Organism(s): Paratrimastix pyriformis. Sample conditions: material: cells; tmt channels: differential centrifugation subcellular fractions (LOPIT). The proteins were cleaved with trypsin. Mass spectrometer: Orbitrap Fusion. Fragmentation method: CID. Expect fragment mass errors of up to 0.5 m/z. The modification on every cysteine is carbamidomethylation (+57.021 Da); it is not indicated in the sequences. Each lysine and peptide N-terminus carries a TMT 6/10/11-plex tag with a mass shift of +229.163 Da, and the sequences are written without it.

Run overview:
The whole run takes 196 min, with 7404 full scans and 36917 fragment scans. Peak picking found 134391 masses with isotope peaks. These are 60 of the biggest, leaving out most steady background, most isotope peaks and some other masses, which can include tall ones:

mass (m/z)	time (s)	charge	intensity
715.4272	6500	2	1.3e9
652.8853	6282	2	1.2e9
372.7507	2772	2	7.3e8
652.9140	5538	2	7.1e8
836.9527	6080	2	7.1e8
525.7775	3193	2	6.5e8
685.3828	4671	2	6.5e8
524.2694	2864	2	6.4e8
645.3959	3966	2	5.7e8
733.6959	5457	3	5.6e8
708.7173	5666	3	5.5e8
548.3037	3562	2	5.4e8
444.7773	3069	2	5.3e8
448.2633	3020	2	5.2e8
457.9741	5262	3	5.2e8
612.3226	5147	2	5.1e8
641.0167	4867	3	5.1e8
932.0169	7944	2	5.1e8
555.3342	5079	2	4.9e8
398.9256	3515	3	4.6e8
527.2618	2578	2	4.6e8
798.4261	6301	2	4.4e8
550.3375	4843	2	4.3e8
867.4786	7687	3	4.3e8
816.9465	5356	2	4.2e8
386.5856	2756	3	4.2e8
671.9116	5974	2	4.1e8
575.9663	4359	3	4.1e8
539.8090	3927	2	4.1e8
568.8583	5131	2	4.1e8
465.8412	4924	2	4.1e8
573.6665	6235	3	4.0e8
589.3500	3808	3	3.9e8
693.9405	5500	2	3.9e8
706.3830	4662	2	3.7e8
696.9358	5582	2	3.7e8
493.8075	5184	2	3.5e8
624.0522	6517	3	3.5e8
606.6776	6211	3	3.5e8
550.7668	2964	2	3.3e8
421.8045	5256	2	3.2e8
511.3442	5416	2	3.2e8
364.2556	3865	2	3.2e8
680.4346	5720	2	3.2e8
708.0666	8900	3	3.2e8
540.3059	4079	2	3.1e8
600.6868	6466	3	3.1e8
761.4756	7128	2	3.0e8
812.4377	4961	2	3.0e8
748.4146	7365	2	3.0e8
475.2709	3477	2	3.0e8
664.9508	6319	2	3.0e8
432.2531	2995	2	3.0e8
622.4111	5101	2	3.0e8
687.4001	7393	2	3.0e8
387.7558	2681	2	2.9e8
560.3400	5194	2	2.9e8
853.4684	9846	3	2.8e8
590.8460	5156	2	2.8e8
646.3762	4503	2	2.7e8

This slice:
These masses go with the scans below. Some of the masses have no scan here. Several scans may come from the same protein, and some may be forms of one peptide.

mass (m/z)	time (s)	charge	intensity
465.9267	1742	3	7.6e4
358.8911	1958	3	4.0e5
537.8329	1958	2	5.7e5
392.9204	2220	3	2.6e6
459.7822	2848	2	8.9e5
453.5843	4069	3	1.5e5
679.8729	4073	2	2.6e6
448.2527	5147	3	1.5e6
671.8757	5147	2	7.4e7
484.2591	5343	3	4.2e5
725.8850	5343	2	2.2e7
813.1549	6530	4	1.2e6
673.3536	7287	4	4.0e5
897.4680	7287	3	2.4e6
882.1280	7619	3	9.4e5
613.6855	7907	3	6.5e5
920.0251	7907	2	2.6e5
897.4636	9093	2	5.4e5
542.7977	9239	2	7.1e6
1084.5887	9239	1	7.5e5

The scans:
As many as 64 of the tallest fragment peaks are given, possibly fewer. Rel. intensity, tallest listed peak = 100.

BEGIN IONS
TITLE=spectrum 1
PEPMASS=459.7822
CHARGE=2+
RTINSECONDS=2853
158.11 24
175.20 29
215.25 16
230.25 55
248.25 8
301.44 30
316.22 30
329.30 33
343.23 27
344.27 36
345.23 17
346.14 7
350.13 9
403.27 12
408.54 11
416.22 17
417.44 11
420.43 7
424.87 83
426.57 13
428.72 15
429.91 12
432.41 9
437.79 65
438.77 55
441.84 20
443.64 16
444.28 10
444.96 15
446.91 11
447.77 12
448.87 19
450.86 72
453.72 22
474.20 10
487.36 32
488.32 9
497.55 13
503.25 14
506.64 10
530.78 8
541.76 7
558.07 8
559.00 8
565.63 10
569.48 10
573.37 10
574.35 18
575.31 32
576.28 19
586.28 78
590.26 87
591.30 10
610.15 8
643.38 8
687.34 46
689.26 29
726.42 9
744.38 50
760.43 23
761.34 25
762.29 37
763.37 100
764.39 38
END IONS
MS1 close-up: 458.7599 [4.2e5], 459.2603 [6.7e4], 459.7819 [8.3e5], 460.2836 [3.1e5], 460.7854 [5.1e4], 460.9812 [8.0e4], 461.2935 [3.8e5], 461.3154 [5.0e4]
Matches:
* VSAVTGR (98%)
Source protein: Pyruvate:ferredoxin oxidoreductase (PAPYR_5359, A0ABQ8UHW7)
Peaks accounted for:
175.20 → y1 +R
503.25 → y5
590.26 → y6 +S
329.30 → b1 +V
416.22 → b2 +S
487.36 → b3 +A
586.28 → b4 +V
687.34 → b5 +T
744.38 → b6 +G
726.42 → b6-H2O
450.86 → precursor-H2O^2
488.32 → b3 M+1
591.30 → y6 M+1

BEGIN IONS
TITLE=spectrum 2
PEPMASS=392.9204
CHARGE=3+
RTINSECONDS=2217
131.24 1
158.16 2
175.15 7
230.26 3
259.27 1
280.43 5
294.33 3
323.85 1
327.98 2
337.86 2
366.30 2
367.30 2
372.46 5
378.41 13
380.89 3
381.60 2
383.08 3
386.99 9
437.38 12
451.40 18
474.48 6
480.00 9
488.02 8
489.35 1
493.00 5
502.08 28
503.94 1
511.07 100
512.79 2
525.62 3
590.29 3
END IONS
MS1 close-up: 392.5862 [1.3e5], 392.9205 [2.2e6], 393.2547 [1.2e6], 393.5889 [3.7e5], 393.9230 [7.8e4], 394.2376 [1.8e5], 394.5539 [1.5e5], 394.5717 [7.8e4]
Matches:
* KSGGLTR (80%)
Source protein: Pyruvate:ferredoxin oxidoreductase (PAPYR_5359, A0ABQ8UHW7), if the peptide is right
Peaks accounted for:
175.15 → y1 +R
590.29 → y6
294.33 → b1^2 +K
366.30 → b3^2 +SG
451.40 → b5^2 +GL
502.08 → b6^2 +T
158.16 → y1-NH3
386.99 → precursor-H2O^3

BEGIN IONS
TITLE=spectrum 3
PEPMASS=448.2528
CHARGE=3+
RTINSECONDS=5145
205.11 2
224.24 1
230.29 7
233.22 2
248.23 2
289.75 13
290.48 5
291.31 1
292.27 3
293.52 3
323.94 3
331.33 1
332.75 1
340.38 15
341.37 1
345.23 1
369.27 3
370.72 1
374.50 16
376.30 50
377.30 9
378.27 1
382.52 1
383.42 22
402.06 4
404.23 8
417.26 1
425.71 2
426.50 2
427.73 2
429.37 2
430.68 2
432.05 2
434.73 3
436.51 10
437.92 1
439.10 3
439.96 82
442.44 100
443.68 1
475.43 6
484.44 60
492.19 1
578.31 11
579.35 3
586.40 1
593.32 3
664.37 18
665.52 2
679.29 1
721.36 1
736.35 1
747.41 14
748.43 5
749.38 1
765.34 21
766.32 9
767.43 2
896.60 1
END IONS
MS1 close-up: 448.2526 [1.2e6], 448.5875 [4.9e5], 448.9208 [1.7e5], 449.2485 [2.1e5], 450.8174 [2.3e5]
Matches:
* DFTATMAK (99%)
Source protein: Pyruvate:ferredoxin oxidoreductase (PAPYR_5359, A0ABQ8UHW7)
Peaks accounted for:
376.30 → y1 +K
578.31 → y3 +MA
289.75 → y3^2
340.38 → y4^2 +T
426.50 → y6^2 +TA
593.32 → b3 +DFT
664.37 → b4 +A
765.34 → b5 +T
383.42 → b5^2
484.44 → b7^2 +MA
429.37 → y2-H2O
747.41 → b5-H2O
374.50 → b5-H2O^2
439.96 → b6-H2O^2
442.44 → precursor-H2O^3
377.30 → y1 M+1
579.35 → y3 M+1
665.52 → b4 M+1
748.43 → b5-H2O M+1
766.32 → b5 M+1

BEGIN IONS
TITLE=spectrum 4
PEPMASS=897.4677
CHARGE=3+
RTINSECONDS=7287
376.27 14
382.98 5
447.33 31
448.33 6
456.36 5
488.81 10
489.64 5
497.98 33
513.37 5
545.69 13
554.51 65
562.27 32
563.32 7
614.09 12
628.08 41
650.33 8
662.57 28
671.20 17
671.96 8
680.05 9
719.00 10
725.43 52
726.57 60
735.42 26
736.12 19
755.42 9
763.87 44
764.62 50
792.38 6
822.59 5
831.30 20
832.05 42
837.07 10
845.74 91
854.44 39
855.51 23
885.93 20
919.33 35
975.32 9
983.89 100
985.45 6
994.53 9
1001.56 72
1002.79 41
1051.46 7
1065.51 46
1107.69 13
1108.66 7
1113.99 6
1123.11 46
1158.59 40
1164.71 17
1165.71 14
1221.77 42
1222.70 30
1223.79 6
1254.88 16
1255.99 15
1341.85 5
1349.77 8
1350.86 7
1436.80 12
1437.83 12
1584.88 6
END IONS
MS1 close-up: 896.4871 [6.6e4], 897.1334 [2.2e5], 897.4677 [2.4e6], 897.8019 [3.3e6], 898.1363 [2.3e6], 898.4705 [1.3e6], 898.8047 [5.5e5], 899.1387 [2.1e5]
Matches:
* LIGHNTELFSQGYFEYDAK (99%)
Source protein: Pyruvate:ferredoxin oxidoreductase (PAPYR_5359, A0ABQ8UHW7)
Peaks accounted for:
376.27 → y1 +K
447.33 → y2 +A
562.27 → y3 +D
725.43 → y4 +Y
854.44 → y5 +E
1001.56 → y6 +F
1164.71 → y7 +Y
1221.77 → y8 +G
1349.77 → y9 +Q
1436.80 → y10 +S
719.00 → y10^2
792.38 → y11^2 +F
456.36 → b2 +LI
513.37 → b3 +G
650.33 → b4 +H
382.98 → b5^2 +N
994.53 → b7 +TE
497.98 → b7^2
1107.69 → b8 +L
554.51 → b8^2
628.08 → b9^2 +F
1341.85 → b10 +S
671.20 → b10^2
735.42 → b11^2 +Q
763.87 → b12^2 +G
845.74 → b13^2 +Y
919.33 → b14^2 +F
983.89 → b15^2 +E
1065.51 → b16^2 +Y
662.57 → b10-H2O^2
448.33 → y2 M+1
563.32 → y3 M+1
855.51 → y5 M+1
1108.66 → b8 M+1
1165.71 → y7 M+1
1222.70 → y8 M+1
1350.86 → y9 M+1
1437.83 → y10 M+1

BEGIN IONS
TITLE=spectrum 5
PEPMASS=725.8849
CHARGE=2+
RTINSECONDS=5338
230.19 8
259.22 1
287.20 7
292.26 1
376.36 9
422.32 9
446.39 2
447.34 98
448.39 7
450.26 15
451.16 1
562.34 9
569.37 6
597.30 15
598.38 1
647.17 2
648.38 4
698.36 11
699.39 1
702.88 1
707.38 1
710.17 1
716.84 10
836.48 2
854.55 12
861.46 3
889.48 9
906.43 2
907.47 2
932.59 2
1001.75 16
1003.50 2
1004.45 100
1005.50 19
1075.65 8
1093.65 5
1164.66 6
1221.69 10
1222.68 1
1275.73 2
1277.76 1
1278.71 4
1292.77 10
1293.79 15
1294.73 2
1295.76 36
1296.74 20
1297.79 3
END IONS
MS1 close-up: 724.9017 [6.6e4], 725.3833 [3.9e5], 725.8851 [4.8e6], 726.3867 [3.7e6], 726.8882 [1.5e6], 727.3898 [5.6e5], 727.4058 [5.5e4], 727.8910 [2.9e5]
Relative to scan 4, this peptide measures about 1239.63 Da lighter. Recurring here: scan 4's y1, y2, y3, y5, y6 and y7.
Matches:
* GYFEYDAK (99%)
Source protein: Pyruvate:ferredoxin oxidoreductase (PAPYR_5359, A0ABQ8UHW7)
Peaks accounted for:
376.36 → y1 +K
447.34 → y2 +A
562.34 → y3 +D
854.55 → y5 +EY
1001.75 → y6 +F
1164.66 → y7 +Y
287.20 → b1 +G
450.26 → b2 +Y
597.30 → b3 +F
889.48 → b5 +EY
1004.45 → b6 +D
1075.65 → b7 +A
707.38 → y4-H2O
836.48 → y5-H2O
259.22 → a1
422.32 → a2
569.37 → a3
698.36 → a4
861.46 → a5
716.84 → precursor-H2O^2
448.39 → y2 M+1
451.16 → b2 M+1
598.38 → b3 M+1
1005.50 → b6 M+1

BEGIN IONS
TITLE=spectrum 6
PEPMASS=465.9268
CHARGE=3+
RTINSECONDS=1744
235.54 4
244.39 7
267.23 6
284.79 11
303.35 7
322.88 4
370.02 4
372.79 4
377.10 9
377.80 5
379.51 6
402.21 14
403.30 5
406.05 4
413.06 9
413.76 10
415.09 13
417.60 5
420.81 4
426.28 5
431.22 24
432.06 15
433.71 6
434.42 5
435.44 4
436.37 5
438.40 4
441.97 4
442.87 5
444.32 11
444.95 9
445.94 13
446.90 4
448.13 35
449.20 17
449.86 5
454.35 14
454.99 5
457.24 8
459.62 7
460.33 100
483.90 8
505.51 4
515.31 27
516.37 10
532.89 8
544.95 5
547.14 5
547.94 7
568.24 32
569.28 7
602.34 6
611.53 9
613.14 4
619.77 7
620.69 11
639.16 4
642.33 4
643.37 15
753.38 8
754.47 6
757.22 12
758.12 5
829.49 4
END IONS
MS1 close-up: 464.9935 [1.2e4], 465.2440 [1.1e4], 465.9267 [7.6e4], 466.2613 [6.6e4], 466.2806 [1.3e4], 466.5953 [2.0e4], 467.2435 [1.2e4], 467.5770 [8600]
Matches:
* ATIQNAHQQR (99%)
Source protein: Pyruvate:ferredoxin oxidoreductase (PAPYR_5359, A0ABQ8UHW7)
Peaks accounted for:
431.22 → y3 +QQR
568.24 → y4 +H
284.79 → y4^2
753.38 → y6 +NA
377.10 → y6^2
402.21 → b2 +AT
515.31 → b3 +I
643.37 → b4 +Q
415.09 → b6^2 +NA
611.53 → b9^2 +HQQ
403.30 → b2 M+1
516.37 → b3 M+1
569.28 → y4 M+1

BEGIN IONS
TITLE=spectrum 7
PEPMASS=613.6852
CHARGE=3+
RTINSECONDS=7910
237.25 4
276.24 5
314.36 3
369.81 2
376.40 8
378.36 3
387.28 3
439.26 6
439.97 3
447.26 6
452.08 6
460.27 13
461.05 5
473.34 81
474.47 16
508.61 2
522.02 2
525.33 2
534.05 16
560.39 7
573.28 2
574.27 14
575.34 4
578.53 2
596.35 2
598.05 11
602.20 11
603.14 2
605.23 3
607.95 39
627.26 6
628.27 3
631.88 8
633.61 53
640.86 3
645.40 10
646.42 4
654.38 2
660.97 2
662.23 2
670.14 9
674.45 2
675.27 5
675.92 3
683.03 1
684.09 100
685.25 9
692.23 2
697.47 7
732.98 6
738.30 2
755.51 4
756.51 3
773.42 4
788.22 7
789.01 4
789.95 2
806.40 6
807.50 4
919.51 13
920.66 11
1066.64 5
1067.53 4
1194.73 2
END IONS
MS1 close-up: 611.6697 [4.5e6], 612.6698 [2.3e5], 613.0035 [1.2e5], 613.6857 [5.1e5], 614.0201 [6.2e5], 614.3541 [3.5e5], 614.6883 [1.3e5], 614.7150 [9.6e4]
Matches:
* SVFENLFQATPK (99%)
Source protein: Pyruvate:ferredoxin oxidoreductase (PAPYR_5359, A0ABQ8UHW7)
Peaks accounted for:
376.40 → y1 +K
473.34 → y2 +P
237.25 → y2^2
645.40 → y4 +AT
773.42 → y5 +Q
387.28 → y5^2
806.40 → b5
919.51 → b6 +L
460.27 → b6^2
1066.64 → b7 +F
534.05 → b7^2
1194.73 → b8 +Q
598.05 → b8^2
633.61 → b9^2 +A
684.09 → b10^2 +T
755.51 → y5-H2O
574.27 → y8^2 or y3
607.95 → precursor-H2O^3
474.47 → y2 M+1
646.42 → y4 M+1

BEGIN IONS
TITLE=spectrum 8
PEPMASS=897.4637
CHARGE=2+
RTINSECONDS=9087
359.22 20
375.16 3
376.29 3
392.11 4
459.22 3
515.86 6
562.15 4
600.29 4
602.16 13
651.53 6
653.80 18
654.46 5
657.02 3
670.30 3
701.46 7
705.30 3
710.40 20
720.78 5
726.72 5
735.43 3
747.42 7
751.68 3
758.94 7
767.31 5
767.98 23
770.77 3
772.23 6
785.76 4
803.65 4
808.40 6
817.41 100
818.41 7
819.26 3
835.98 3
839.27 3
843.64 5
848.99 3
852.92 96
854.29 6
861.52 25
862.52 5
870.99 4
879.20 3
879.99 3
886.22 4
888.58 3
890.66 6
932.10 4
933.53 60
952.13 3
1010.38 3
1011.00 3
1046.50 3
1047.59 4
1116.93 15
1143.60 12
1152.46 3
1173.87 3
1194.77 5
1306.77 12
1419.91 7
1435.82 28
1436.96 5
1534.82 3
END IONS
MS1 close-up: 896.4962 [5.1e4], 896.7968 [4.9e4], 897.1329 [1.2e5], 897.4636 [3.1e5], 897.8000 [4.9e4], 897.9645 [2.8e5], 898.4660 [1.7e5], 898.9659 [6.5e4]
Matches:
* EPGSFGEPLYLDVAA (99%)
Source protein: Pyruvate:ferredoxin oxidoreductase (PAPYR_5359, A0ABQ8UHW7)
Peaks accounted for:
375.16 → y4
651.53 → y6 +YL
861.52 → y8 +PL
1047.59 → y10 +GE
1194.77 → y11 +F
1435.82 → y14 +PGS
359.22 → b1 +E
600.29 → b4 +PGS
747.42 → b5 +F
933.53 → b7 +GE
1143.60 → b9 +PL
1306.77 → b10 +Y
1419.91 → b11 +L
1534.82 → b12 +D
888.58 → precursor-H2O^2
862.52 → y8 M+1
1436.96 → y14 M+1

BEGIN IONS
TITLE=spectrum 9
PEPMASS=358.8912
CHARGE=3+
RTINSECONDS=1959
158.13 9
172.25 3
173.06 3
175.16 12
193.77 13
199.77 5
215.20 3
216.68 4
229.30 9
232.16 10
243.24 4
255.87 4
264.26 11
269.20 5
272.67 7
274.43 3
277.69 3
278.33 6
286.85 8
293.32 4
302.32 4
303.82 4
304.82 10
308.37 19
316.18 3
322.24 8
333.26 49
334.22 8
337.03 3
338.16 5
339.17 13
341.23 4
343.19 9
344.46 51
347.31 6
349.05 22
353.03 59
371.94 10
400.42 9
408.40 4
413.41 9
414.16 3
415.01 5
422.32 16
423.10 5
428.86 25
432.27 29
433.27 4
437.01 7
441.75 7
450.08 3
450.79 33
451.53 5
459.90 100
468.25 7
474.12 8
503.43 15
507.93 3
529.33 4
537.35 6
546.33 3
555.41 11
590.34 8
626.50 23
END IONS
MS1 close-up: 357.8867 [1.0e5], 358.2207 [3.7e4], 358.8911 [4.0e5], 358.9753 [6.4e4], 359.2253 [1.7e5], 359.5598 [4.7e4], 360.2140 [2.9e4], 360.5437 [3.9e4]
Against scan 1, this peptide measures about 156.10 Da heavier. The peaks in common include scan 1's y1, y5 and y6.
Matches:
* RVSAVTGR (99%)
Source protein: Pyruvate:ferredoxin oxidoreductase (PAPYR_5359, A0ABQ8UHW7)
Peaks accounted for:
175.16 → y1 +R
232.16 → y2 +G
333.26 → y3 +T
432.27 → y4 +V
216.68 → y4^2
503.43 → y5 +A
590.34 → y6 +S
193.77 → b1^2 +R
322.24 → b4^2 +VSA
371.94 → b5^2 +V
422.32 → b6^2 +T
450.79 → b7^2 +G
158.13 → y1-NH3
215.20 → y2-NH3
316.18 → y3-NH3
555.41 → b3-NH3
413.41 → b6-H2O^2
286.85 → b3^2 or y6-H2O^2
353.03 → precursor-H2O^3
433.27 → y4 M+1

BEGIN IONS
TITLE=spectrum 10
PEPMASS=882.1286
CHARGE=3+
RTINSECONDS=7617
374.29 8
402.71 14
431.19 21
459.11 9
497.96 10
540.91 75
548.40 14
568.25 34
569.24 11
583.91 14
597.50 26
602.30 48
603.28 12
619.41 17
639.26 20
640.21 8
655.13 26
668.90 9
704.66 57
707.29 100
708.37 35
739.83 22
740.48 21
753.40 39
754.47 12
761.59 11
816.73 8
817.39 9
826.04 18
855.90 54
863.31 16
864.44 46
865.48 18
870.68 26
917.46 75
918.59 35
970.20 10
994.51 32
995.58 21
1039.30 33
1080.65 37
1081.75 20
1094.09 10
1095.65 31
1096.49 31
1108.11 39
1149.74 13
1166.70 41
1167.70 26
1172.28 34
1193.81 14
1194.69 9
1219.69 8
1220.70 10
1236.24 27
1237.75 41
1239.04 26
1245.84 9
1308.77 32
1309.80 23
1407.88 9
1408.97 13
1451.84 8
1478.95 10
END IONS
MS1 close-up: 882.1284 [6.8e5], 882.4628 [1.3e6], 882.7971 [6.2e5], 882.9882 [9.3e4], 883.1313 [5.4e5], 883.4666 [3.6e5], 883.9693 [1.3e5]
Compared with scan 6, this peptide measures about 1248.61 Da heavier. Shared peaks include scan 6's y3, y4 and y6. Shifted by that mass, divided by the ion's charge: that scan's b6^2 to 1039.30 (b18^2 here).
Matches:
* GSFGEPLYLDVAATIQNAHQQR (99%)
Source protein: Pyruvate:ferredoxin oxidoreductase (PAPYR_5359, A0ABQ8UHW7)
Peaks accounted for:
431.19 → y3 +QQR
568.25 → y4 +H
639.26 → y5 +A
753.40 → y6 +N
994.51 → y8 +IQ
497.96 → y8^2
1095.65 → y9 +T
548.40 → y9^2
1166.70 → y10 +A
583.91 → y10^2
1237.75 → y11 +A
619.41 → y11^2
668.90 → y12^2 +V
1451.84 → y13 +D
864.44 → y15^2 +YL
374.29 → b2 +GS
707.29 → b5 +FGE
917.46 → b7 +PL
1080.65 → b8 +Y
1193.81 → b9 +L
1308.77 → b10 +D
655.13 → b10^2
1407.88 → b11 +V
704.66 → b11^2
1478.95 → b12 +A
739.83 → b12^2
826.04 → b14^2 +AT
1039.30 → b18^2
1219.69 → y11-H2O
1220.70 → y11-NH3
816.73 → b14-H2O^2
569.24 → y4 M+1
640.21 → y5 M+1
708.37 → b5 M+1
754.47 → y6 M+1
918.59 → b7 M+1
995.58 → y8 M+1
1081.75 → b8 M+1
1167.70 → y10 M+1
1194.69 → b9 M+1
1309.80 → b10 M+1

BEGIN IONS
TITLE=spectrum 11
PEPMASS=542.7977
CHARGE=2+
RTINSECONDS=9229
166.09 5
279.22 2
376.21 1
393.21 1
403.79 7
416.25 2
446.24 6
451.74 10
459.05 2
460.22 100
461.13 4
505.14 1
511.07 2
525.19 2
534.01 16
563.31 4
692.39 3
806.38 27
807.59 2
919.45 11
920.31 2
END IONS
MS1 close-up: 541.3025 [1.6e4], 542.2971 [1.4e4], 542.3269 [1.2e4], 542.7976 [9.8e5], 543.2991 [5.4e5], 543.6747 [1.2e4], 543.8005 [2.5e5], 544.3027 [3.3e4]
Matches:
* SVFENLF (99%)
Source protein: Pyruvate:ferredoxin oxidoreductase (PAPYR_5359, A0ABQ8UHW7)
Peaks accounted for:
166.09 → y1 +F
279.22 → y2 +L
393.21 → y3 +N
416.25 → b2 +SV
563.31 → b3 +F
692.39 → b4 +E
806.38 → b5 +N
919.45 → b6 +L
376.21 → y3-NH3
534.01 → precursor-H2O^2
920.31 → b6 M+1

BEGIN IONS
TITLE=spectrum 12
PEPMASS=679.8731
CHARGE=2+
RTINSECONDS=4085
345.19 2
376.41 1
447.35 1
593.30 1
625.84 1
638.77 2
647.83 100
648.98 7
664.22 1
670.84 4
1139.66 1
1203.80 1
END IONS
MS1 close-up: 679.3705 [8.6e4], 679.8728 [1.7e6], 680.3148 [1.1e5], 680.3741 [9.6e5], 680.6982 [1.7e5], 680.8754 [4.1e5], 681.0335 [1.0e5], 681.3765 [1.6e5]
Matches:
* DFTATM(ox)AK (90%)
Source protein: Pyruvate:ferredoxin oxidoreductase (PAPYR_5359, A0ABQ8UHW7)
Peaks accounted for:
447.35 → y2 +AK
345.19 → b1 +D
593.30 → b3 +FT
670.84 → precursor-H2O^2

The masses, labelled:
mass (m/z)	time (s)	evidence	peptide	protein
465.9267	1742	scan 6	ATIQNAHQQR	Pyruvate:ferredoxin oxidoreductase (A0ABQ8UHW7)
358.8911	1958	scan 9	RVSAVTGR	Pyruvate:ferredoxin oxidoreductase (A0ABQ8UHW7)
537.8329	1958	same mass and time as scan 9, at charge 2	RVSAVTGR	Pyruvate:ferredoxin oxidoreductase (A0ABQ8UHW7)
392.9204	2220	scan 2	KSGGLTR (uncertain)	Pyruvate:ferredoxin oxidoreductase (A0ABQ8UHW7), if the peptide is right
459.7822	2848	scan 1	VSAVTGR	Pyruvate:ferredoxin oxidoreductase (A0ABQ8UHW7)
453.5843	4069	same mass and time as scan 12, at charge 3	DFTATM(ox)AK	Pyruvate:ferredoxin oxidoreductase (A0ABQ8UHW7)
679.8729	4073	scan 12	DFTATM(ox)AK	Pyruvate:ferredoxin oxidoreductase (A0ABQ8UHW7)
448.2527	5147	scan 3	DFTATMAK	Pyruvate:ferredoxin oxidoreductase (A0ABQ8UHW7)
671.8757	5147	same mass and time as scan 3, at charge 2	DFTATMAK	Pyruvate:ferredoxin oxidoreductase (A0ABQ8UHW7)
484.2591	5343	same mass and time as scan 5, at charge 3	GYFEYDAK	Pyruvate:ferredoxin oxidoreductase (A0ABQ8UHW7)
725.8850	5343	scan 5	GYFEYDAK	Pyruvate:ferredoxin oxidoreductase (A0ABQ8UHW7)
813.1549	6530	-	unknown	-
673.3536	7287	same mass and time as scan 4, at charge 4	LIGHNTELFSQGYFEYDAK	Pyruvate:ferredoxin oxidoreductase (A0ABQ8UHW7)
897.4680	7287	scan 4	LIGHNTELFSQGYFEYDAK	Pyruvate:ferredoxin oxidoreductase (A0ABQ8UHW7)
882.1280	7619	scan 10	GSFGEPLYLDVAATIQNAHQQR	Pyruvate:ferredoxin oxidoreductase (A0ABQ8UHW7)
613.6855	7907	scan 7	SVFENLFQATPK	Pyruvate:ferredoxin oxidoreductase (A0ABQ8UHW7)
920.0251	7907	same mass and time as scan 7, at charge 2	SVFENLFQATPK	Pyruvate:ferredoxin oxidoreductase (A0ABQ8UHW7)
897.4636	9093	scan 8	EPGSFGEPLYLDVAA	Pyruvate:ferredoxin oxidoreductase (A0ABQ8UHW7)
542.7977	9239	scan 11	SVFENLF	Pyruvate:ferredoxin oxidoreductase (A0ABQ8UHW7)
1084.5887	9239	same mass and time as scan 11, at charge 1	SVFENLF	Pyruvate:ferredoxin oxidoreductase (A0ABQ8UHW7)

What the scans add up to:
- Scans 1, 3, 4, 5, 6, 7, 8, 9, 10, 11 and 12: 10 peptides of Pyruvate:ferredoxin oxidoreductase (PAPYR_5359, A0ABQ8UHW7). These scans cover residues 248-255, 331-354, 367-386 and 438-456 of its 1200 residues. Scan 2 may belong here too.